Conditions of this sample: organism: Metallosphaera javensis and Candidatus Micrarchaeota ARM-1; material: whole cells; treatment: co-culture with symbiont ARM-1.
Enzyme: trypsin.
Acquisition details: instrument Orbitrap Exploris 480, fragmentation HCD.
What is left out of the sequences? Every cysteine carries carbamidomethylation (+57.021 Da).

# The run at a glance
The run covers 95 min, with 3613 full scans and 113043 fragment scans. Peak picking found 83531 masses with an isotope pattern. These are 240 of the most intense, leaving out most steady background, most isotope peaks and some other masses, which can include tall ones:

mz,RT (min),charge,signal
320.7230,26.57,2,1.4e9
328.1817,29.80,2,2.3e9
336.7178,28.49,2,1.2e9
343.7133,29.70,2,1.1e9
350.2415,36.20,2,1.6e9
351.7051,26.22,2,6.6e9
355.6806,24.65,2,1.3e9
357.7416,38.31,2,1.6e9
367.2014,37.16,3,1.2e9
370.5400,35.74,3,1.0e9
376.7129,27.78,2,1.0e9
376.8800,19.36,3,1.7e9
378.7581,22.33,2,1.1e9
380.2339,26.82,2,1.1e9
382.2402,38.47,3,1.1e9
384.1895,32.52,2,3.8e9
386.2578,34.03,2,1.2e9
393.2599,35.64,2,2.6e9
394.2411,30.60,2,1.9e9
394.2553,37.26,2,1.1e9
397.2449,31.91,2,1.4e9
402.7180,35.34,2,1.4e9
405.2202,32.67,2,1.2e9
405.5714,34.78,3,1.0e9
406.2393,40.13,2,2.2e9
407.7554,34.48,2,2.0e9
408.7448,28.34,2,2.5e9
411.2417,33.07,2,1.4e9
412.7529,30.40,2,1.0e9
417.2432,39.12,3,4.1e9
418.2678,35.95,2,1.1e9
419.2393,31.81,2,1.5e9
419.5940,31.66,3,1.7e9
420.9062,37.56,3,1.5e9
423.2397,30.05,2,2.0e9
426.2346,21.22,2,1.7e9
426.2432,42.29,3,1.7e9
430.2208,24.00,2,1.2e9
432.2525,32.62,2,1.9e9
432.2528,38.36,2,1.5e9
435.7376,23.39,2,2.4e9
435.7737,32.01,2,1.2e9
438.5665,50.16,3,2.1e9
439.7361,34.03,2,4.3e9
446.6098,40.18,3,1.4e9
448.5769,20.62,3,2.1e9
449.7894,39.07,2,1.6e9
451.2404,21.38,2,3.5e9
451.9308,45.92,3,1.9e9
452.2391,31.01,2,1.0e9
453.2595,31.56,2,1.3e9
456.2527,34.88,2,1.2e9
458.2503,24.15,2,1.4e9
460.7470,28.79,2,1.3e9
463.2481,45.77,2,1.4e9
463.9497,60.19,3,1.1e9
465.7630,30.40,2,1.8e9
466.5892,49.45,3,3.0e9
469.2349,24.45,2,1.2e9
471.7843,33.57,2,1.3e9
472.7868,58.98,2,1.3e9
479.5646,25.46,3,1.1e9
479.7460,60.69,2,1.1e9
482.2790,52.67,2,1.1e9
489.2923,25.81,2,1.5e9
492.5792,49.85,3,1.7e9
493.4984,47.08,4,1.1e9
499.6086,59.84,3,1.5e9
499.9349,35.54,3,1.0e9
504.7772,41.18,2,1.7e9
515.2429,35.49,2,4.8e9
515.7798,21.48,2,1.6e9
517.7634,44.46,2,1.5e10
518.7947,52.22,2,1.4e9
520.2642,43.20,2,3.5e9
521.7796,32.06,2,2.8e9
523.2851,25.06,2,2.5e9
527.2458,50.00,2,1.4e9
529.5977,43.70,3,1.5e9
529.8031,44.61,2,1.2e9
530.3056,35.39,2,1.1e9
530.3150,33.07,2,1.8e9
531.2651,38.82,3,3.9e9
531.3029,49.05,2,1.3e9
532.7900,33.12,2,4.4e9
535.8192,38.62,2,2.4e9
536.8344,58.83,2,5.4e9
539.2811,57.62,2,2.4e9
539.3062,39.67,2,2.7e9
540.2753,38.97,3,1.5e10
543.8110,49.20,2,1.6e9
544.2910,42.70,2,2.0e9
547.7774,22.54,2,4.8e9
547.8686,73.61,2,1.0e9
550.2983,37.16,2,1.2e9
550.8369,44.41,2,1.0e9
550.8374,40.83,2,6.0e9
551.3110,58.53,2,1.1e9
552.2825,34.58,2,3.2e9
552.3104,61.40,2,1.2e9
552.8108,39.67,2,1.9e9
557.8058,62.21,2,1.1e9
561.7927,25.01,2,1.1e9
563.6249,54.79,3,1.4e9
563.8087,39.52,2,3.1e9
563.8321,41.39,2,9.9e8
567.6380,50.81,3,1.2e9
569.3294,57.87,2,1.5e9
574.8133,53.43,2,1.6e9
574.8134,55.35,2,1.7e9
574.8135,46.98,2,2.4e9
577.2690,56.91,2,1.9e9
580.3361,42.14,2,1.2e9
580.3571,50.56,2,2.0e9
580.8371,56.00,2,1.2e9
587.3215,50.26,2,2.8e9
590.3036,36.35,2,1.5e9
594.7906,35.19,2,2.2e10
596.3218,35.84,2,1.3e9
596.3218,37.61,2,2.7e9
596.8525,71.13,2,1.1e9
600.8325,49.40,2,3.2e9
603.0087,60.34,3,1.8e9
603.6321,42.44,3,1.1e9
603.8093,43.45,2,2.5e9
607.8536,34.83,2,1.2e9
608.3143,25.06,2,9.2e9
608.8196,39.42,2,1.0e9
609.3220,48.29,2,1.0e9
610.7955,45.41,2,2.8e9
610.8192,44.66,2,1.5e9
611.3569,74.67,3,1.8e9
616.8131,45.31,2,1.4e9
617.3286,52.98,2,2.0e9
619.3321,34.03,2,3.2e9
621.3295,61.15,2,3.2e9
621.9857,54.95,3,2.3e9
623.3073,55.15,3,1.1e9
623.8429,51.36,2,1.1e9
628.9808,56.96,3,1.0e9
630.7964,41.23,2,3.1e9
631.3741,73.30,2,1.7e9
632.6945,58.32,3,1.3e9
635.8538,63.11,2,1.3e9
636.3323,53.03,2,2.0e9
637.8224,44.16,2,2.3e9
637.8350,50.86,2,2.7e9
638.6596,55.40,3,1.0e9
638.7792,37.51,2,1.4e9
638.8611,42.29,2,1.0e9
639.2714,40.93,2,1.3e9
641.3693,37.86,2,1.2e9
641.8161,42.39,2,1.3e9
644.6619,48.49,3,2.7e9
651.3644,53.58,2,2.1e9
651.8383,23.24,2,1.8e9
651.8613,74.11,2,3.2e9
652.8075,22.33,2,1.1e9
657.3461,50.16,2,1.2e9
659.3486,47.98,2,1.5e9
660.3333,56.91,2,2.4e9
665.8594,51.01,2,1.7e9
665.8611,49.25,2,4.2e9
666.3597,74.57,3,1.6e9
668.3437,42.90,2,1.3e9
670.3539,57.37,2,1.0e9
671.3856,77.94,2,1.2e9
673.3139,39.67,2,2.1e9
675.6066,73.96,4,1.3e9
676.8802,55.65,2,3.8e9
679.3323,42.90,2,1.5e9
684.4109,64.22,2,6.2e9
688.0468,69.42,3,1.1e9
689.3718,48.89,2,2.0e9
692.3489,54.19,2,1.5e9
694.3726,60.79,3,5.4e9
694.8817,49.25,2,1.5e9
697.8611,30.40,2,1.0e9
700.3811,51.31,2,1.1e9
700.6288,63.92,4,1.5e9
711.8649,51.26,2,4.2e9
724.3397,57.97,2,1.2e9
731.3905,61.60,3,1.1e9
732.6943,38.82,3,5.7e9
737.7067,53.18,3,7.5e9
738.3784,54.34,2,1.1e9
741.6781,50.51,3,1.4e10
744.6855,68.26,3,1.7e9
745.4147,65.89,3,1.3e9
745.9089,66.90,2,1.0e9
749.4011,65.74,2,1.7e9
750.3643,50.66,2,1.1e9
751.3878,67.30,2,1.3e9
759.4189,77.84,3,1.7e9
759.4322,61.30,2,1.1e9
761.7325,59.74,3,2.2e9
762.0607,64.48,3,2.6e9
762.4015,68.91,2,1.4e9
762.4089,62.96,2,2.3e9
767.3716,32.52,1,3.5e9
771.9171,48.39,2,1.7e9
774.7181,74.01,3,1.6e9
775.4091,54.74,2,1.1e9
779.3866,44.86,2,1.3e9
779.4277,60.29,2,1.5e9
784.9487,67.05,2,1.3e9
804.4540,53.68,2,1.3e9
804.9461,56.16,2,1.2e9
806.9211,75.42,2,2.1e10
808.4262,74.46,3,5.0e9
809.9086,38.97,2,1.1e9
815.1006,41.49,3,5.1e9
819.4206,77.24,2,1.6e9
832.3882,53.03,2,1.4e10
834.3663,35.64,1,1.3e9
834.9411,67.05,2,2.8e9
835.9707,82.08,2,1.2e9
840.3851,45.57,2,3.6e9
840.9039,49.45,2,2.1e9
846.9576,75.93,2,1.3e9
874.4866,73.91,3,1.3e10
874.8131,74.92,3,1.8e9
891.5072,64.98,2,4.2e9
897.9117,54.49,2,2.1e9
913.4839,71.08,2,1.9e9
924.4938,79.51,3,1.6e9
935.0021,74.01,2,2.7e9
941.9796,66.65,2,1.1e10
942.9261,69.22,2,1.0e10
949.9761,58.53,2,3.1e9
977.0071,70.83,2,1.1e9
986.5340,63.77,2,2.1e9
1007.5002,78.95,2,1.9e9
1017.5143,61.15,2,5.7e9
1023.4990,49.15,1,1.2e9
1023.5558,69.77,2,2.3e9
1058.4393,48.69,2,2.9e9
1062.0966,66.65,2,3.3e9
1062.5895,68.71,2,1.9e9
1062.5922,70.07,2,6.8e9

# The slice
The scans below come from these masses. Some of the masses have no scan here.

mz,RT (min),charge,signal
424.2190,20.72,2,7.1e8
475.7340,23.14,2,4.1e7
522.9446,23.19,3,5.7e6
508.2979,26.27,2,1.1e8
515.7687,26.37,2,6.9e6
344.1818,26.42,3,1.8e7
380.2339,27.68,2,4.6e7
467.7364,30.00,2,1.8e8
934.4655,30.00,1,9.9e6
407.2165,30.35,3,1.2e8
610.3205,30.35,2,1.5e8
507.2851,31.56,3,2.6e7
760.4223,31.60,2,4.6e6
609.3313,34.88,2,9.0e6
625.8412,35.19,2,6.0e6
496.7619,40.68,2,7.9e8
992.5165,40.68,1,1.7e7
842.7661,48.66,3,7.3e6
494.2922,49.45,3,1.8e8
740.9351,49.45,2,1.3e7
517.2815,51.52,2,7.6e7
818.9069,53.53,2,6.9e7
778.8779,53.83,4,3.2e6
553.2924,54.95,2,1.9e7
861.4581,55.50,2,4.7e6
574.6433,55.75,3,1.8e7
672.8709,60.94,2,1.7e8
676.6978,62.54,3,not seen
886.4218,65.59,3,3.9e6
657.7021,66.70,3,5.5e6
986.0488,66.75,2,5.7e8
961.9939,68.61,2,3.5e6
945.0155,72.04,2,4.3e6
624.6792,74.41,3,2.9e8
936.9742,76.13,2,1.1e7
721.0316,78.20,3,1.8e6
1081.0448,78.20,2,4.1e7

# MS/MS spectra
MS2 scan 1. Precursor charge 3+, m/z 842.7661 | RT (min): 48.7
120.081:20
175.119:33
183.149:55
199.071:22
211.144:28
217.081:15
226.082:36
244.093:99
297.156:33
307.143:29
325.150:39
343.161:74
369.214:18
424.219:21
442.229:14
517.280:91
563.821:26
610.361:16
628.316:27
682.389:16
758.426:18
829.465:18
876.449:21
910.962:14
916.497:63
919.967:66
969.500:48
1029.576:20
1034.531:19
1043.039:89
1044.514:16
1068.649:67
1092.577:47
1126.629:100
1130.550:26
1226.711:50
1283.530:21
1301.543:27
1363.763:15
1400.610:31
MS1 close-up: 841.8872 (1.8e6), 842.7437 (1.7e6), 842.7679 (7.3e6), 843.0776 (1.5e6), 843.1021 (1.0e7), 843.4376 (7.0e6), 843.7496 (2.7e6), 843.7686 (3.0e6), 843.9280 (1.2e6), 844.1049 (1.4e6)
Peak assignments:
mz,ion
175.119,y1
1068.649,y9
1226.711,y11
1363.763,y12
682.389,y12++
876.449,y16++
919.967,y17++
969.500,y18++
1043.039,y19++
1092.577,y20++
244.093,b2
343.161,b3
442.229,b4
910.962,y17-H2O++
1034.531,y19-NH3++
226.082,b2-H2O
325.150,b3-H2O
424.219,b4-H2O
183.149,internal-PI-CO
211.144,internal-PI
369.214,internal-GTPI
120.081,immonium F
Best hit: ENVVFVSGSDEHGTPIEIEAIKR
Conf.: 90%

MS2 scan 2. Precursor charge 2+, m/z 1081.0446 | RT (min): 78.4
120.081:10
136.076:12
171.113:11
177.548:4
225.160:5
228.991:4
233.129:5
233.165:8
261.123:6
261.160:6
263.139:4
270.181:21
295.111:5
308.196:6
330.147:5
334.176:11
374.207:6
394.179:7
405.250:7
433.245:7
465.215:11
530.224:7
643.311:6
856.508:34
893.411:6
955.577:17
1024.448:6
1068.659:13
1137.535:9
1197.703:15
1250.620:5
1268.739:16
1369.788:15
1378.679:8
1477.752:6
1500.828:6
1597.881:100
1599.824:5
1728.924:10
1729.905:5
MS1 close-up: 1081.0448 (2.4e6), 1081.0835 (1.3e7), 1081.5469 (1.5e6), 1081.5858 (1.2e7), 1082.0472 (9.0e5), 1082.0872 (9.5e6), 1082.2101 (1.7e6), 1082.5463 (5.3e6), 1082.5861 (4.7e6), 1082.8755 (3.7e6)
Peak assignments:
mz,ion
893.411,y8
1024.448,y9
1137.535,y10
1250.620,y11
1378.679,y12
1477.752,y13
120.081,immonium F
136.076,immonium Y
Best hit: YFPYLVQILMGGYDTQPR
Conf.: 90%

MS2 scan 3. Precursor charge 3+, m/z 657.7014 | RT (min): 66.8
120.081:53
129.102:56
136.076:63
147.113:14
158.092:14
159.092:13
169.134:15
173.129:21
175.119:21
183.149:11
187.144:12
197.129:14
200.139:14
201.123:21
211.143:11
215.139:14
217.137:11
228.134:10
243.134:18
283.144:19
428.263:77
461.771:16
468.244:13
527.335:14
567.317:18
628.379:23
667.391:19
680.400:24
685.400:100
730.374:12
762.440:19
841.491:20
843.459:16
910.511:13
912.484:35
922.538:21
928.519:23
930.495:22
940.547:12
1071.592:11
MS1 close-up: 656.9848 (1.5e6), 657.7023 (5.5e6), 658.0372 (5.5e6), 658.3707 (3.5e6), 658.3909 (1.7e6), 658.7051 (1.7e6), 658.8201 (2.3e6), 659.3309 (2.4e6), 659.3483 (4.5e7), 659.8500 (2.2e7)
Peak assignments:
mz,ion
175.119,y1
428.263,y4
527.335,y5
628.379,y6
685.400,y7
841.491,y9
928.519,y10
211.143,b2
680.400,b6
843.459,b7
930.495,b8
158.092,y1-NH3
667.391,y7-H2O
910.511,y10-H2O
912.484,b8-H2O
183.149,a2
169.134,internal-VP-CO
173.129,internal-SI-CO
197.129,internal-VP
201.123,internal-SI
468.244,internal-PIQE
567.317,internal-PIQEV
730.374,internal-PIQEVY
136.076,immonium Y
Best hit: LPIQEVYSISGVGTVPVGR
Conf.: 99%

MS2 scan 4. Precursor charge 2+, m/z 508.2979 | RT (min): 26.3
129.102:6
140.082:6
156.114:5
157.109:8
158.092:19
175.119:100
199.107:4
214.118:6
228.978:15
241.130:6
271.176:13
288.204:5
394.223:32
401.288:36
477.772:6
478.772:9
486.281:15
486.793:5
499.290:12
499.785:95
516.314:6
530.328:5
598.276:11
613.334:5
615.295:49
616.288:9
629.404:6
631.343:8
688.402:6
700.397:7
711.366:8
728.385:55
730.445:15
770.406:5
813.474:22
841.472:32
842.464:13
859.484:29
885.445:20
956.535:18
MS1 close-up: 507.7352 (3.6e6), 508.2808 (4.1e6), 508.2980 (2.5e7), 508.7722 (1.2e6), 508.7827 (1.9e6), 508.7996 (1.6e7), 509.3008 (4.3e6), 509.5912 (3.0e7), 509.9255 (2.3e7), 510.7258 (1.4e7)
Peak assignments:
mz,ion
175.119,y1
288.204,y2
401.288,y3
530.328,y4
629.404,y5
730.445,y6
859.484,y7
728.385,b6
841.472,b7
157.109,y1-H2O
158.092,y1-NH3
271.176,y2-NH3
842.464,y7-NH3
598.276,b5-NH3
711.366,b6-NH3
700.397,a6
499.290,p-H2O++
499.785,p-NH3++
Best hit: RETVELLR
Conf.: 99%

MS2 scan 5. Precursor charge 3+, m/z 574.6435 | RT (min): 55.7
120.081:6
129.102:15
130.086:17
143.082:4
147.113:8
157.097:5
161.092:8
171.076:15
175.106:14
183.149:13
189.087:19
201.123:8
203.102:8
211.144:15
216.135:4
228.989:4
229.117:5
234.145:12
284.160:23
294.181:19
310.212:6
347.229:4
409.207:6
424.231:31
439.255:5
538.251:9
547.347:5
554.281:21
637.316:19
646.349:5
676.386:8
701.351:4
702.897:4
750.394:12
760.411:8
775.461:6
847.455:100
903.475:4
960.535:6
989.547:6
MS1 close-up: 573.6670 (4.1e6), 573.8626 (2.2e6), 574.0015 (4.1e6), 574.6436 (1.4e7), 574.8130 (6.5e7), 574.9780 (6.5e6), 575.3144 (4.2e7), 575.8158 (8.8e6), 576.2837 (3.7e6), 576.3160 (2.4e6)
Peak assignments:
mz,ion
147.113,y1
234.145,y2
347.229,y3
547.347,y5
676.386,y6
775.461,y7
989.547,y9
646.349,y12++
702.897,y13++
760.411,y14++
203.102,b2
129.102,y1-H2O
130.086,y1-NH3
216.135,y2-H2O
175.106,a2
Best hit: TTDLSSKDVVESLLSK
Conf.: 99%

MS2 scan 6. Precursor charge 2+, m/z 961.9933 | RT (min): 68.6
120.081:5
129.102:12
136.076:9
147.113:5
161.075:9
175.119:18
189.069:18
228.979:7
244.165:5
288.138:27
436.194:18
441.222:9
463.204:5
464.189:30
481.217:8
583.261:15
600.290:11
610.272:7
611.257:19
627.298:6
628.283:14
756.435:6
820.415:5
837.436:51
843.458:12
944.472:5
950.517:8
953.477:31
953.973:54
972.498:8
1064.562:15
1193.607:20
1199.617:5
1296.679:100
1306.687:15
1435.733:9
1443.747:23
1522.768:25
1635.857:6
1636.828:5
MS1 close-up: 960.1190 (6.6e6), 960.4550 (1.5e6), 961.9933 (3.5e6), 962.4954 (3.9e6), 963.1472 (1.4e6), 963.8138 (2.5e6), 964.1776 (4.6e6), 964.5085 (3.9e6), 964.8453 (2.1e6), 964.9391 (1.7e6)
Peak assignments: no ion series assigned
Best hit: not identified

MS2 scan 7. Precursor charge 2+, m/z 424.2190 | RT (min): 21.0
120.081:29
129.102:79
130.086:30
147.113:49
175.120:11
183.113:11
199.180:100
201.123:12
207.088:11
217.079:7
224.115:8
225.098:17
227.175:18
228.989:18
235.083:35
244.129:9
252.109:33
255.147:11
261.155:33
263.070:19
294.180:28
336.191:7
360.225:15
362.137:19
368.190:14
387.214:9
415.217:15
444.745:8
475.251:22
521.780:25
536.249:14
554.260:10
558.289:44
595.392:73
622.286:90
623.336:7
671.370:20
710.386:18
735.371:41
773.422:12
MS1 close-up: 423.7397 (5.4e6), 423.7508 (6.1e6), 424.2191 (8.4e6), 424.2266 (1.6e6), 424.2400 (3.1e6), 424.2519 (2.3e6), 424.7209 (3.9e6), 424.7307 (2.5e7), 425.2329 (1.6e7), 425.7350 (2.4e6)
Peak assignments:
mz,ion
147.113,y1
294.180,y2
623.336,y5
710.386,y6
225.098,b2
554.260,b5
129.102,y1-H2O
130.086,y1-NH3
207.088,b2-H2O
536.249,b5-H2O
415.217,p-H2O++
120.081,immonium F
Best hit: HSITDFK
Conf.: 15%
Other candidates: HISTDFK - 10%

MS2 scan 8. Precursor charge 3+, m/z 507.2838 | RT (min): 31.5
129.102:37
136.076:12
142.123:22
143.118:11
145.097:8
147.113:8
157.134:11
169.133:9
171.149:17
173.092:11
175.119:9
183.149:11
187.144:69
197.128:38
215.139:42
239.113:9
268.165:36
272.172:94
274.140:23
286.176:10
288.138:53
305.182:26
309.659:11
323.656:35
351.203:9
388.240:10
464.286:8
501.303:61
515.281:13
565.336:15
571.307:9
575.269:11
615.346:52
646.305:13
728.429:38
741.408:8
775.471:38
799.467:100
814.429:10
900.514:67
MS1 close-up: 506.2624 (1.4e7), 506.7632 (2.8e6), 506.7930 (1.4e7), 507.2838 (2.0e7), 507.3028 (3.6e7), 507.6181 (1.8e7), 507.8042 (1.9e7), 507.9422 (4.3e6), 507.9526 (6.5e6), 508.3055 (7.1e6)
Peak assignments:
mz,ion
147.113,y1
351.203,y3
464.286,y4
565.336,y5
775.471,y7
388.240,y7++
239.113,b2
575.269,b5
288.138,b5++
646.305,b6
323.656,b6++
129.102,y1-H2O
Best hit: THAQHAVPITLGFK
Conf.: 99%

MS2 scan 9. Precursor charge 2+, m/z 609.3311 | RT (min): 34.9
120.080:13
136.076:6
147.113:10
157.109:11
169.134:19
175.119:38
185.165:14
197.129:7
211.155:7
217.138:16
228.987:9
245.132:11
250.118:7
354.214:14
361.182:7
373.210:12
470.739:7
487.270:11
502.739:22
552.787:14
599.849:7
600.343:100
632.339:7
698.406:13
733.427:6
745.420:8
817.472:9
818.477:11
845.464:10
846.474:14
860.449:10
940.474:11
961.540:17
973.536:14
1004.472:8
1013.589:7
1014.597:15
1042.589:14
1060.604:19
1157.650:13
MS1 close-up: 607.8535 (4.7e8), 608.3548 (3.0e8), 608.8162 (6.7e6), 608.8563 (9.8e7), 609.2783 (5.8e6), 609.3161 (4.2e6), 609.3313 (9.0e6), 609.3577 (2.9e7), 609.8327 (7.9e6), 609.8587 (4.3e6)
Peak assignments:
mz,ion
175.119,y1
361.182,y3
632.339,y5
745.420,y6
373.210,y6++
860.449,y7
973.536,y8
487.270,y8++
552.787,y9++
245.132,b2
157.109,y1-H2O
217.138,a2
Best hit: LMLDLK[Methyl]EGER
Conf.: 65%
Other candidates: LMLDLKE[Methyl]GER - 20%

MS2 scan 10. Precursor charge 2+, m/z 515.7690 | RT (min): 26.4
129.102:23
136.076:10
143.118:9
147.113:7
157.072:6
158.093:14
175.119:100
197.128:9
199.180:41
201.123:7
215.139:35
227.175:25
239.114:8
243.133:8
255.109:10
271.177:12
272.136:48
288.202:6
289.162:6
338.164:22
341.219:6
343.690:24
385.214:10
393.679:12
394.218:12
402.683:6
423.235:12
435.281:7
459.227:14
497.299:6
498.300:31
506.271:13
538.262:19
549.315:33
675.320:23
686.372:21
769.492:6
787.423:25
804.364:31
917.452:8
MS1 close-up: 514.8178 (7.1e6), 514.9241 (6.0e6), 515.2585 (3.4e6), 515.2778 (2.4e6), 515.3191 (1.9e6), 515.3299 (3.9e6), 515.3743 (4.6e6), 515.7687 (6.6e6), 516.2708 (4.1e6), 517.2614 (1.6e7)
Peak assignments:
mz,ion
175.119,y1
423.235,y3
538.262,y4
675.320,y5
338.164,y5++
804.364,y6
402.683,y6++
917.452,y7
459.227,y7++
227.175,b2
158.093,y1-NH3
393.679,y6-H2O++
199.180,a2
215.139,internal-LE-CO
243.133,internal-LE
Best hit: LLEHDFTR
Conf.: 99%

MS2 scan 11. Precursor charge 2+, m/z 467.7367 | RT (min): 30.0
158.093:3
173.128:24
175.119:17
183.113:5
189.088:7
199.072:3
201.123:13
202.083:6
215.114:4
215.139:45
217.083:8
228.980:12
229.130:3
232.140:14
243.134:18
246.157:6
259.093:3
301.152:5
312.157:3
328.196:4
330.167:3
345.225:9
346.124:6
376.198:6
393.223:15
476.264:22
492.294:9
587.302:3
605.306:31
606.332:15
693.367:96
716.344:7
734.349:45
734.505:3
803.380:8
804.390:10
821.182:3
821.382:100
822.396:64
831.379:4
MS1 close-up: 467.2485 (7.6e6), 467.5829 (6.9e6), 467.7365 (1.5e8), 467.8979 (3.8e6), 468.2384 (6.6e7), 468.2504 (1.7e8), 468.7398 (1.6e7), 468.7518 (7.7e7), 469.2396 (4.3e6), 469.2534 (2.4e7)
Peak assignments:
mz,ion
175.119,y1
232.140,y2
345.225,y3
476.264,y4
605.306,y5
734.349,y6
821.382,y7
201.123,b2
330.167,b3
158.093,y1-NH3
215.114,y2-NH3
328.196,y3-NH3
587.302,y5-H2O
716.344,y6-H2O
183.113,b2-H2O
312.157,b3-H2O
173.128,a2
189.088,internal-SE-CO
199.072,internal-SE-H2O
217.083,internal-SE
259.093,internal-EE
346.124,internal-SEE
Best hit: ISEEMLGR
Conf.: 99%

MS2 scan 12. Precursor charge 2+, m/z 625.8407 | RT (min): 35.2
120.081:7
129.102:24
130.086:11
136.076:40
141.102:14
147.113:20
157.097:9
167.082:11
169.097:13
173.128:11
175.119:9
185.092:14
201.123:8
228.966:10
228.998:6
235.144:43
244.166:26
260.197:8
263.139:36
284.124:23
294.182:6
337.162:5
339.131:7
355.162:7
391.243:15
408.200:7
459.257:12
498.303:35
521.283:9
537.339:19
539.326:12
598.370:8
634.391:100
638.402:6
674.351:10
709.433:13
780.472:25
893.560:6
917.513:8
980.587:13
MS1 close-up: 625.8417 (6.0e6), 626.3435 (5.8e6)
Peak assignments:
mz,ion
147.113,y1
244.166,y2
537.339,y5
634.391,y6
917.513,y9
459.257,y9++
263.139,b2
129.102,y1-H2O
130.086,y1-NH3
235.144,a2
141.102,internal-AP-CO
169.097,internal-AP
284.124,internal-PAD
294.182,internal-PPV
355.162,internal-APAD
136.076,immonium Y
Best hit: VYAPADPPPVPK
Conf.: 99%

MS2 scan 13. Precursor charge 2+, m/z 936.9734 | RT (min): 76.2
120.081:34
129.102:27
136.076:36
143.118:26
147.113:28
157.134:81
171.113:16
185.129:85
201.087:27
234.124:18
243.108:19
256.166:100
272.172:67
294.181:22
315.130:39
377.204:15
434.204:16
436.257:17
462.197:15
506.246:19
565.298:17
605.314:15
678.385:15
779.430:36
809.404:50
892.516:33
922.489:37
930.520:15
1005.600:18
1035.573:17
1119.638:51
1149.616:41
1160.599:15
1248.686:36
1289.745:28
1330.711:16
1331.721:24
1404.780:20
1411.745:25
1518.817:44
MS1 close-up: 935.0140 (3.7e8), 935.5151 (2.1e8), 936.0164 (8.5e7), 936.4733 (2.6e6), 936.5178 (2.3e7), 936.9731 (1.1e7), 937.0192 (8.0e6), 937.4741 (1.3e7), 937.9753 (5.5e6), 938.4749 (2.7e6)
Peak assignments:
mz,ion
147.113,y1
377.204,y3
506.246,y4
605.314,y5
809.404,y7
922.489,y8
1035.573,y9
1149.616,y10
1248.686,y11
1411.745,y12
201.087,b2
315.130,b3
462.197,b4
129.102,y1-H2O
434.204,a4
120.081,immonium F
136.076,immonium Y
Best hit: AENFYVNLLGFVETQ[Deamidated]K
Conf.: 98%

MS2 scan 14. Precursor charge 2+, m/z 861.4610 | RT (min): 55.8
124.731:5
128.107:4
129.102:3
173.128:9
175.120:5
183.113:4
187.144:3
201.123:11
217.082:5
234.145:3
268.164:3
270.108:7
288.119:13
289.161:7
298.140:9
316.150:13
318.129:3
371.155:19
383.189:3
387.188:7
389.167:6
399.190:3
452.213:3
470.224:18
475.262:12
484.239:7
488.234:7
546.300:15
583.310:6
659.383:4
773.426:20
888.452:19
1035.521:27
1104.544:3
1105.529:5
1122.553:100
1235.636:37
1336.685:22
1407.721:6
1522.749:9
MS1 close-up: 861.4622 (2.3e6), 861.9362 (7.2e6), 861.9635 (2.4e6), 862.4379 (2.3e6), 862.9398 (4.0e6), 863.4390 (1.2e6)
Peak assignments:
mz,ion
234.145,y2
318.129,b3
129.102,y1-H2O
Best hit: TTDLSSKDVVESLLSK
Conf.: 55%
Likely also present: VTDATISFDNIASVNR/2 at m/z 861.94, with y1 175.120, b2 201.123, y2 289.161, b3 316.150, b4 387.188, y4 475.262, b5 488.234, y5 546.300, y6 659.383, y7 773.426, y8 888.452, y9 1035.521, y10 1122.553, y11 1235.636, y12 1336.685, y13 1407.721, y14 1522.749

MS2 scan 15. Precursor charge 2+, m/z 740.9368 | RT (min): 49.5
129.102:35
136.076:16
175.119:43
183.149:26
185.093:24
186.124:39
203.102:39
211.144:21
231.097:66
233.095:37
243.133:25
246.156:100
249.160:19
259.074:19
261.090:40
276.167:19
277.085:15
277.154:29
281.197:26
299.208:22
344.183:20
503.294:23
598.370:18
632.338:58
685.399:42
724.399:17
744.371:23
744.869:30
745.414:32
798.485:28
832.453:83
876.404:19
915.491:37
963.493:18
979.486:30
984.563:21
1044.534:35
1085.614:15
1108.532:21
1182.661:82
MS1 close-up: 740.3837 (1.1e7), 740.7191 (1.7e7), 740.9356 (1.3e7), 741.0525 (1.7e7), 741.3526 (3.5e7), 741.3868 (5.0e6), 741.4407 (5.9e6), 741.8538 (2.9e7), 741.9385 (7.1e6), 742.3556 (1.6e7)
Peak assignments:
mz,ion
175.119,y1
598.370,y5
685.399,y6
798.485,y7
984.563,y8
1085.614,y9
1182.661,y10
186.124,b2
299.208,b3
281.197,b3-H2O
Best hit: GKLPTWLSPVQVR
Conf.: 99%

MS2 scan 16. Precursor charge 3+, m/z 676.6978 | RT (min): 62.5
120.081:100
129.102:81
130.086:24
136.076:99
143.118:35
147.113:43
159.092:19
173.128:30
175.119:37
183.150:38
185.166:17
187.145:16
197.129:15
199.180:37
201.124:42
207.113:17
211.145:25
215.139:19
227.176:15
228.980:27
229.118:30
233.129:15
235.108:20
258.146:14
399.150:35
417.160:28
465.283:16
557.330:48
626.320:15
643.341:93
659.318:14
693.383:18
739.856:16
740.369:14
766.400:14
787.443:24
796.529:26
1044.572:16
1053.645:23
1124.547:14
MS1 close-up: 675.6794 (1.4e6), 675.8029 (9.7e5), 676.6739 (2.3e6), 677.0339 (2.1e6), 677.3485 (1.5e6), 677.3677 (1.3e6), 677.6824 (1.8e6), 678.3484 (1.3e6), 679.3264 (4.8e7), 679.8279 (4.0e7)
Peak assignments: no ion series assigned
Best hit: not identified

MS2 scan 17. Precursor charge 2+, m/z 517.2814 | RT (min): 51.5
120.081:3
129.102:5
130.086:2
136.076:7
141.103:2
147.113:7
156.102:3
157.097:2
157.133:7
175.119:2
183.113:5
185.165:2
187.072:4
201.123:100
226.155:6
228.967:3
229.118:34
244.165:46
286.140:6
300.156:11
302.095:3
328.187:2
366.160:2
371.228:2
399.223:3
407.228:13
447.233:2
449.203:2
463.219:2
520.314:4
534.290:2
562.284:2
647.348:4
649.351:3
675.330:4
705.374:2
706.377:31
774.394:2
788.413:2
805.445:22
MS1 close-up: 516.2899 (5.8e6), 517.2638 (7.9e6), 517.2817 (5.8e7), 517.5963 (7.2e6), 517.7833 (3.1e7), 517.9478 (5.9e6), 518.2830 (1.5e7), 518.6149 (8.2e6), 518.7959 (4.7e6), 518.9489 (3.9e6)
Peak assignments:
mz,ion
147.113,y1
244.165,y2
407.228,y3
520.314,y4
649.351,y5
706.377,y6
805.445,y7
229.118,b2
328.187,b3
129.102,y1-H2O
130.086,y1-NH3
226.155,y2-H2O
788.413,y7-NH3
201.123,a2
157.097,internal-VG
187.072,internal-GE
286.140,internal-VGE
300.156,internal-GEI
399.223,internal-LVGE
463.219,internal-GEIY
136.076,immonium Y
Best hit: DLVGEIYPK
Conf.: 99%

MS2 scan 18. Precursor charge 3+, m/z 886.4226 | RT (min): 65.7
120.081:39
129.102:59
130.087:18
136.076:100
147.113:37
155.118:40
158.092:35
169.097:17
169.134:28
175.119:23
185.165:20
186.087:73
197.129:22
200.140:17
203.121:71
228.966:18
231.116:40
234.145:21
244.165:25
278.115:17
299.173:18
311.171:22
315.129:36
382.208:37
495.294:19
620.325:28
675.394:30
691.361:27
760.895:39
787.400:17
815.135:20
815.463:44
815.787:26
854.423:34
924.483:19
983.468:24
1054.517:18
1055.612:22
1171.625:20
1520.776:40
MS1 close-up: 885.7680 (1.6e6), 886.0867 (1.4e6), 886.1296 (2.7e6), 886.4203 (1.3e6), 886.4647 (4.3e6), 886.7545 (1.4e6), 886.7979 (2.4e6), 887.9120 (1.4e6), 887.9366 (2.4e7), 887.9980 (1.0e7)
Peak assignments:
mz,ion
147.113,y1
234.145,y2
620.325,y6
691.361,y7
854.423,y8
983.468,y9
231.116,b2
129.102,y1-H2O
130.087,y1-NH3
203.121,a2
315.129,internal-NAE
120.081,immonium F
136.076,immonium Y
Best hit: VMVDEFLAKEYYNAEYAGSEISK at M+1
Conf.: 90%

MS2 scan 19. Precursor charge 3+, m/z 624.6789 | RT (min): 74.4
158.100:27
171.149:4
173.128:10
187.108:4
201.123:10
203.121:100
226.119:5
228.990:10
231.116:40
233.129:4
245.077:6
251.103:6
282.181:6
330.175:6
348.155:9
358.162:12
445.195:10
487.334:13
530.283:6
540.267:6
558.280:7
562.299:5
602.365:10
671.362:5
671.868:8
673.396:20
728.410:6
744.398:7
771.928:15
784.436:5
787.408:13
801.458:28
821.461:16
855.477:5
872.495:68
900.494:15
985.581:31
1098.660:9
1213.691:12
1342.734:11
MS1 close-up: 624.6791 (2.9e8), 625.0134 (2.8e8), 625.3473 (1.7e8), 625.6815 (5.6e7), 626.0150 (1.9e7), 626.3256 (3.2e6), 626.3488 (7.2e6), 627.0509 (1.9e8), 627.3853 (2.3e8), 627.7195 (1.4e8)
Peak assignments:
mz,ion
487.334,y4
602.365,y5
673.396,y6
801.458,y7
872.495,y8
985.581,y9
1098.660,y10
1213.691,y11
1342.734,y12
671.868,y12++
728.410,y13++
771.928,y14++
821.461,y15++
231.116,b2
784.436,y7-NH3
855.477,y8-NH3
203.121,a2
173.128,internal-SL-CO
187.108,internal-VS
201.123,internal-SL
245.077,internal-ED
358.162,internal-LED
445.195,internal-SLED
Best hit: MVVSLEDLLAQADALRK
Conf.: 99%

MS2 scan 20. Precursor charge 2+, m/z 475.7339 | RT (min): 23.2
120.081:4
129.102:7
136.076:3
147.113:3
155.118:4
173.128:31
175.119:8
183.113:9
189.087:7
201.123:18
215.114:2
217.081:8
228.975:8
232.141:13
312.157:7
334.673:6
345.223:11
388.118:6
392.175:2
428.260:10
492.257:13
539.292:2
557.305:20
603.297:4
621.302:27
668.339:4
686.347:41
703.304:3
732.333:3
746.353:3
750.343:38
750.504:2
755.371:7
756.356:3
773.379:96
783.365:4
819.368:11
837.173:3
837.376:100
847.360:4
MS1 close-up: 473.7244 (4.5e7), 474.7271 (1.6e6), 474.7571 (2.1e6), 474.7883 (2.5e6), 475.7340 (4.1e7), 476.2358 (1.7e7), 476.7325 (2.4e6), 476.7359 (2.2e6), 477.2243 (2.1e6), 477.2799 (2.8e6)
Compared with scan 11, this peptide measures about 15.99 Da heavier. Shared peaks include that scan's b2, y1, y2 and y3. Shifted by that mass: scan 11's y4 to 492.257, y5 to 621.302, y6 to 750.343, y7 to 837.376.
Peak assignments:
mz,ion
175.119,y1
232.141,y2
345.223,y3
492.257,y4
621.302,y5
750.343,y6
837.376,y7
201.123,b2
215.114,y2-NH3
428.260,y4-CH4SO
557.305,y5-CH4SO
603.297,y5-H2O
686.347,y6-CH4SO
732.333,y6-H2O
773.379,y7-CH4SO
819.368,y7-H2O
183.113,b2-H2O
312.157,b3-H2O
173.128,a2
189.087,internal-SE-CO
217.081,internal-SE
Best hit: ISEEM[Oxidation]LGR
Conf.: 99%

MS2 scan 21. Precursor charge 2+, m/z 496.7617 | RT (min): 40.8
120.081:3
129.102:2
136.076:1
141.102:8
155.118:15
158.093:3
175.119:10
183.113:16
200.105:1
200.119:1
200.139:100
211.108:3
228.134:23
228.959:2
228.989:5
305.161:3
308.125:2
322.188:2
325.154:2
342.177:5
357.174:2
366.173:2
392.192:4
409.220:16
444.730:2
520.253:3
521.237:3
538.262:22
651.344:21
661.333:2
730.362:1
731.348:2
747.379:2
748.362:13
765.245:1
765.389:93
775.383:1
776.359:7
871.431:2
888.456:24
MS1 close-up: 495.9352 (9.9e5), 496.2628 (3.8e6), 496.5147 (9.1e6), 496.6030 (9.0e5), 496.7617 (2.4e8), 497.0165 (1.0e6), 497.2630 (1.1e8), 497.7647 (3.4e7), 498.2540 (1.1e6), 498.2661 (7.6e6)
Peak assignments:
mz,ion
175.119,y1
322.188,y2
409.220,y3
538.262,y4
651.344,y5
765.389,y6
228.134,b2
342.177,b3
158.093,y1-NH3
305.161,y2-NH3
392.192,y3-NH3
520.253,y4-H2O
521.237,y4-NH3
747.379,y6-H2O
748.362,y6-NH3
211.108,b2-NH3
325.154,b3-NH3
200.139,a2
120.081,immonium F
Best hit: NINIESFR
Conf.: 99%

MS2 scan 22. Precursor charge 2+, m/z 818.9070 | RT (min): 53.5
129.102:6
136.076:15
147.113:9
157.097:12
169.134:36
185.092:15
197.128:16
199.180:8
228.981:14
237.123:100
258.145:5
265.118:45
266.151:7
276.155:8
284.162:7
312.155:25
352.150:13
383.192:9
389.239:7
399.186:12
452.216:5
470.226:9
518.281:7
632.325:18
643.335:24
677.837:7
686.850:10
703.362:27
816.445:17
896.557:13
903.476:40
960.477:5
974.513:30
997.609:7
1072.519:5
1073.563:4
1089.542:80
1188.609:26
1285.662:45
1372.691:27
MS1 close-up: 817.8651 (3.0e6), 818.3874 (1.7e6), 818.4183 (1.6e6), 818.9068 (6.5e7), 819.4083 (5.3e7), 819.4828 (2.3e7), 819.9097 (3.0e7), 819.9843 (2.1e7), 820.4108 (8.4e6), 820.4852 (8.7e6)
Peak assignments:
mz,ion
147.113,y1
276.155,y2
389.239,y3
518.281,y4
632.325,y5
703.362,y6
816.445,y7
903.476,y8
974.513,y9
1089.542,y10
1188.609,y11
1285.662,y12
643.335,y12++
1372.691,y13
686.850,y13++
265.118,b2
352.150,b3
129.102,y1-H2O
258.145,y2-H2O
1072.519,y10-NH3
237.123,a2
157.097,internal-SP-CO
169.134,internal-PV-CO
185.092,internal-SP
197.128,internal-PV
266.151,internal-SPV-H2O
284.162,internal-SPV
312.155,internal-PVD
383.192,internal-PVDA
399.186,internal-SPVD
470.226,internal-PVDAS
136.076,immonium Y
Best hit: TYSPVDASLANELEK
Conf.: 99%

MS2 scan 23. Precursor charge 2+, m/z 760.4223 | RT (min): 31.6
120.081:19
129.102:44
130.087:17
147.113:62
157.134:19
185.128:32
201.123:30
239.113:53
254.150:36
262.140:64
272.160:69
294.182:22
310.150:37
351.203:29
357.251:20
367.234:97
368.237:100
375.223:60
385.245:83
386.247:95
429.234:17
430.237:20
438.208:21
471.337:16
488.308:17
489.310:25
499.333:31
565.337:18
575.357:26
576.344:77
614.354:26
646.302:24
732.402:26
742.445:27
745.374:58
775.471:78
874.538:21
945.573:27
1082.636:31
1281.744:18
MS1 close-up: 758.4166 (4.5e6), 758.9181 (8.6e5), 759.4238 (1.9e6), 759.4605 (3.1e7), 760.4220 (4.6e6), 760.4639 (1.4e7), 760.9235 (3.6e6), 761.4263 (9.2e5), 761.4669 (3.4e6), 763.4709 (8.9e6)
The same neutral mass as scan 8, at another charge and at about the same time. Recurring here: that scan's b2, b6, y1, y3, y5 and y7.
Peak assignments:
mz,ion
147.113,y1
294.182,y2
351.203,y3
565.337,y5
775.471,y7
874.538,y8
945.573,y9
1082.636,y10
1281.744,y12
239.113,b2
310.150,b3
438.208,b4
646.302,b6
745.374,b7
129.102,y1-H2O
130.087,y1-NH3
254.150,internal-TLG-H2O
272.160,internal-TLG
385.245,internal-ITLG
120.081,immonium F
Best hit: THAQHAVPITLGFK
Conf.: 99%

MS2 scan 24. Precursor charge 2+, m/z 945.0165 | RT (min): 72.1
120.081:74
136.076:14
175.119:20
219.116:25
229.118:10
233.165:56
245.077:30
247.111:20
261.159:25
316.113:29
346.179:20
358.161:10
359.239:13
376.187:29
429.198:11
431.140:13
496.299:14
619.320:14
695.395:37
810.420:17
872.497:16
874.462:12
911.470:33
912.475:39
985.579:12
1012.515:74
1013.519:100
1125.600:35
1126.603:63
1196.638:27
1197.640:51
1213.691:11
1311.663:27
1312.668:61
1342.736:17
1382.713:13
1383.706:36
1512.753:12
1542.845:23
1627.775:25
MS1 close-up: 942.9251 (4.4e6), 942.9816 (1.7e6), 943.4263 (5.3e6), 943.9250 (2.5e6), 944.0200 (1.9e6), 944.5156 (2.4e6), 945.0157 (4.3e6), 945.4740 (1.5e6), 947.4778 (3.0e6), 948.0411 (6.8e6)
Peak assignments:
mz,ion
872.497,y8
985.579,y9
1213.691,y11
1342.736,y12
1542.845,y14
247.111,b2
346.179,b3
219.116,a2
Best hit: M[Oxidation]VVSLEDLLAQADALRK at M+1
Conf.: 85%

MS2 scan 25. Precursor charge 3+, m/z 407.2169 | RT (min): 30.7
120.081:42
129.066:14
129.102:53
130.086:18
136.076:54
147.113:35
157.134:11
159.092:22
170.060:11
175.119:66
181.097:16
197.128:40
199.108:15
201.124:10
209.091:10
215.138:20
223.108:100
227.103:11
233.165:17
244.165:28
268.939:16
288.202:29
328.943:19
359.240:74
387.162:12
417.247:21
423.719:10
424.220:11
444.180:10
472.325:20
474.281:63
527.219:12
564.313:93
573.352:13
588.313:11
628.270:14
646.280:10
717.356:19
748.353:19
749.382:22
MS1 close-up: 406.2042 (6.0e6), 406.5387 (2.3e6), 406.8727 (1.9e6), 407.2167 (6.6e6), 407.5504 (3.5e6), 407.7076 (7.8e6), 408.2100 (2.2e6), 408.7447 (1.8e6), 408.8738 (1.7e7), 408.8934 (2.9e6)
Peak assignments:
mz,ion
175.119,y1
288.202,y2
474.281,y3
573.352,y4
387.162,b3
444.180,b4
646.280,b6
527.219,b5-H2O
628.270,b6-H2O
159.092,immonium W
Best hit: RDDGTTVWIR at M+1
Conf.: 85%

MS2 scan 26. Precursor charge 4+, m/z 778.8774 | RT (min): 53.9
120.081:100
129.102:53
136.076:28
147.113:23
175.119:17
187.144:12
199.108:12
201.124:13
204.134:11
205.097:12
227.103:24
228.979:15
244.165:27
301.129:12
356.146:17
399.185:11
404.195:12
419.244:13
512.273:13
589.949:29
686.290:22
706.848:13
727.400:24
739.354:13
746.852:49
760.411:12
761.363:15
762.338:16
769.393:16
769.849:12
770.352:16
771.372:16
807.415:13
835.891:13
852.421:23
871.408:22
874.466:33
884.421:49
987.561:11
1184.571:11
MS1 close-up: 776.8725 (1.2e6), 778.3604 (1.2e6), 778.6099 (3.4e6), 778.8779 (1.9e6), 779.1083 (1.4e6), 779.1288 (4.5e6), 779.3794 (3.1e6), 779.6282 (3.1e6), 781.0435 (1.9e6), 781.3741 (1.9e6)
Peak assignments:
mz,ion
147.113,y1
244.165,y2
404.195,y3
739.354,y6
1184.571,y10
706.848,y12++
771.372,y13++
835.891,y14++
884.421,y15++
589.949,y15+++
727.400,b7
874.466,b8
987.561,b9
129.102,y1-H2O
852.421,y15-CH4SO++
199.108,b2-NH3
227.103,internal-PE
356.146,internal-EPE
399.185,internal-PETA
512.273,internal-PETAI
120.081,immonium F
136.076,immonium Y
Best hit: SKPETAIFINDEPEEVEGKLM[Oxidation]TAYCPK
Conf.: 90%

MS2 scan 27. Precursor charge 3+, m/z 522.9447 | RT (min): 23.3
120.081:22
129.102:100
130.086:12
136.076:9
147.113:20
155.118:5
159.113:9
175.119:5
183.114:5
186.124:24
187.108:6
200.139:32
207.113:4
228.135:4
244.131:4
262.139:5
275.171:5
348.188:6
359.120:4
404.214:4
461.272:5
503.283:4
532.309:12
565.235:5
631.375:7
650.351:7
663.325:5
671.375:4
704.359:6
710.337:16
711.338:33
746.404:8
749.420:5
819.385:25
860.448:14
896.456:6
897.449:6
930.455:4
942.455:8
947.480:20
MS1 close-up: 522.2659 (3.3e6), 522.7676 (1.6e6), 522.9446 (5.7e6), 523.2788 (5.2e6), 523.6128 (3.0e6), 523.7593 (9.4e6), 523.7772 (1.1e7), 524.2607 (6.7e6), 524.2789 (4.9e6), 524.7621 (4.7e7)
Peak assignments:
mz,ion
147.113,y1
275.171,y3
404.214,y4
503.283,y5
650.351,y6
749.420,y7
896.456,y8
663.325,y12++
671.375,b6
129.102,y1-H2O
130.086,y1-NH3
200.139,y2-H2O
120.081,immonium F
Best hit: KIGEDKM[Oxidation]VFVEGAK
Conf.: 99%

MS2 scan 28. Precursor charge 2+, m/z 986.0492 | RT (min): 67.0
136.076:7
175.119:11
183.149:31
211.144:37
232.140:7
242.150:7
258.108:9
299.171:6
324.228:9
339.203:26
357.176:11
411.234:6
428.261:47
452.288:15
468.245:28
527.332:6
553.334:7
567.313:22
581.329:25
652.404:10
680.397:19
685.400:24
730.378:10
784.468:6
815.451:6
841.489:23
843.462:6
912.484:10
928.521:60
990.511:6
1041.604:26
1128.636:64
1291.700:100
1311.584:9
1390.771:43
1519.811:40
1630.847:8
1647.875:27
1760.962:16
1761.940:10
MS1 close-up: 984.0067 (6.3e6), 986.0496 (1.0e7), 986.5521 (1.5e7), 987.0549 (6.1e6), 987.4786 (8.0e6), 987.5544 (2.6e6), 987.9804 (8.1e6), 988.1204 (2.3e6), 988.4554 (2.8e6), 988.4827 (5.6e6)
The same neutral mass as scan 3, at another charge and at about the same time. Recurring here: that scan's b6, b7, y1, y4, y5, y7, y9 and y10.
Peak assignments:
mz,ion
175.119,y1
232.140,y2
428.261,y4
527.332,y5
685.400,y7
784.468,y8
841.489,y9
928.521,y10
1041.604,y11
1128.636,y12
1291.700,y13
1390.771,y14
1519.811,y15
1647.875,y16
1760.962,y17
211.144,b2
324.228,b3
452.288,b4
581.329,b5
680.397,b6
843.462,b7
411.234,y4-NH3
1630.847,y16-NH3
912.484,b8-H2O
183.149,a2
553.334,a5
652.404,a6
242.150,internal-IQ
258.108,internal-QE
339.203,internal-PIQ
357.176,internal-QEV
468.245,internal-PIQE
567.313,internal-PIQEV
730.378,internal-PIQEVY
136.076,immonium Y
Best hit: LPIQEVYSISGVGTVPVGR
Conf.: 99%

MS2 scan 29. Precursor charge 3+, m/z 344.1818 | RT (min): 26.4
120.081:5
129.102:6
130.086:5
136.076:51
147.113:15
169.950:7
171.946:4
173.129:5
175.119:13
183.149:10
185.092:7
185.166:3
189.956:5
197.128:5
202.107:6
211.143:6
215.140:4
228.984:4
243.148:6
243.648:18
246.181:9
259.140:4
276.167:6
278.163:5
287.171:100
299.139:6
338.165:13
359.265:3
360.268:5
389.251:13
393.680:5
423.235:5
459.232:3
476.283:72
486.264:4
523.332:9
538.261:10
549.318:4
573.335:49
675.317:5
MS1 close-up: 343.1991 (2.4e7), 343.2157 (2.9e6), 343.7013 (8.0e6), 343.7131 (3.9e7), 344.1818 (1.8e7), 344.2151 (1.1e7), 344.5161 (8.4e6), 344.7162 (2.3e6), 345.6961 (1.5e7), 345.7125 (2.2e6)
The same neutral mass as scan 10, at another charge and at about the same time. Shared peaks include that scan's y1, y3, y4, y5, y5++ and y7++.
Peak assignments:
mz,ion
175.119,y1
276.167,y2
423.235,y3
538.261,y4
675.317,y5
338.165,y5++
459.232,y7++
259.140,y2-NH3
393.680,y6-H2O++
120.081,immonium F
Best hit: LLEHDFTR
Conf.: 90%

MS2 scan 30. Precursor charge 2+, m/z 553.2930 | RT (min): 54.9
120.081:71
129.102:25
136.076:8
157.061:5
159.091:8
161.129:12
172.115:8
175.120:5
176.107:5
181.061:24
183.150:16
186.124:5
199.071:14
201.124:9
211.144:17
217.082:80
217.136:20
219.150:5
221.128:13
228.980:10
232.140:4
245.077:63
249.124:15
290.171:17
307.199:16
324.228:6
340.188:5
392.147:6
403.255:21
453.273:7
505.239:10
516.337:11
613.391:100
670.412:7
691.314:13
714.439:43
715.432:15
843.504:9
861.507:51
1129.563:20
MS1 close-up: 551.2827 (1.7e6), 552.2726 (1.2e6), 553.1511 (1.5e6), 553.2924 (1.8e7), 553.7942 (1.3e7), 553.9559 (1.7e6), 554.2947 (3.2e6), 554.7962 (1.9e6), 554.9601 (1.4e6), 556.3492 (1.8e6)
Peak assignments:
mz,ion
290.171,y2
403.255,y3
516.337,y4
613.391,y5
307.199,y5++
714.439,y6
861.507,y7
245.077,b2
392.147,b3
129.102,y1-H2O
843.504,y7-H2O
217.082,a2
183.150,internal-PL-CO
211.144,internal-PL
221.128,internal-FT-CO
249.124,internal-FT
324.228,internal-PLL
120.081,immonium F
Best hit: DEFTPLLE[Methyl]K
Conf.: 70%
Other candidates: DEFTPLLEK[Methyl] - 20%

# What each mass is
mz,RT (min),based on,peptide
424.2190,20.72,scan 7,HSITDFK (only a guess)
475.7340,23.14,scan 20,ISEEM[Oxidation]LGR
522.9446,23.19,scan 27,KIGEDKM[Oxidation]VFVEGAK
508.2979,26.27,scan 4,RETVELLR
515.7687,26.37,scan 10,LLEHDFTR
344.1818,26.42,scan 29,LLEHDFTR
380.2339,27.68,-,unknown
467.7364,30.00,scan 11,ISEEMLGR
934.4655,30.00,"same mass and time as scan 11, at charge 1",ISEEMLGR
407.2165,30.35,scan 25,RDDGTTVWIR at M+1
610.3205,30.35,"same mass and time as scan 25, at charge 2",RDDGTTVWIR at M+1
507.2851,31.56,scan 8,THAQHAVPITLGFK
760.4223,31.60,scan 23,THAQHAVPITLGFK
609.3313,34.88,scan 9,LMLDLK[Methyl]EGER (site uncertain)
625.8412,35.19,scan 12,VYAPADPPPVPK
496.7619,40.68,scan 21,NINIESFR
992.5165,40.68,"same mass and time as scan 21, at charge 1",NINIESFR
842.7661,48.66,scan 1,ENVVFVSGSDEHGTPIEIEAIKR
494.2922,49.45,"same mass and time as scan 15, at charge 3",GKLPTWLSPVQVR
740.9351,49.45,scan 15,GKLPTWLSPVQVR
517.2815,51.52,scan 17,DLVGEIYPK
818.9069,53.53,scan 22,TYSPVDASLANELEK
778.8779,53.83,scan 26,SKPETAIFINDEPEEVEGKLM[Oxidation]TAYCPK
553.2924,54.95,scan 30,DEFTPLLE[Methyl]K (site uncertain)
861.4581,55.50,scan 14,TTDLSSKDVVESLLSK (uncertain)
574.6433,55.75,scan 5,TTDLSSKDVVESLLSK
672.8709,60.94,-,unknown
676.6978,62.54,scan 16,unknown
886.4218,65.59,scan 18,VMVDEFLAKEYYNAEYAGSEISK at M+1
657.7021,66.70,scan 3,LPIQEVYSISGVGTVPVGR
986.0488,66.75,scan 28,LPIQEVYSISGVGTVPVGR
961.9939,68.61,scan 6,unknown
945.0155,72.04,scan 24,M[Oxidation]VVSLEDLLAQADALRK at M+1
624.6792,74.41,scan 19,MVVSLEDLLAQADALRK
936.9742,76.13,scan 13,AENFYVNLLGFVETQ[Deamidated]K
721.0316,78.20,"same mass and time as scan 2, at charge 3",YFPYLVQILMGGYDTQPR
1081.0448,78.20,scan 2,YFPYLVQILMGGYDTQPR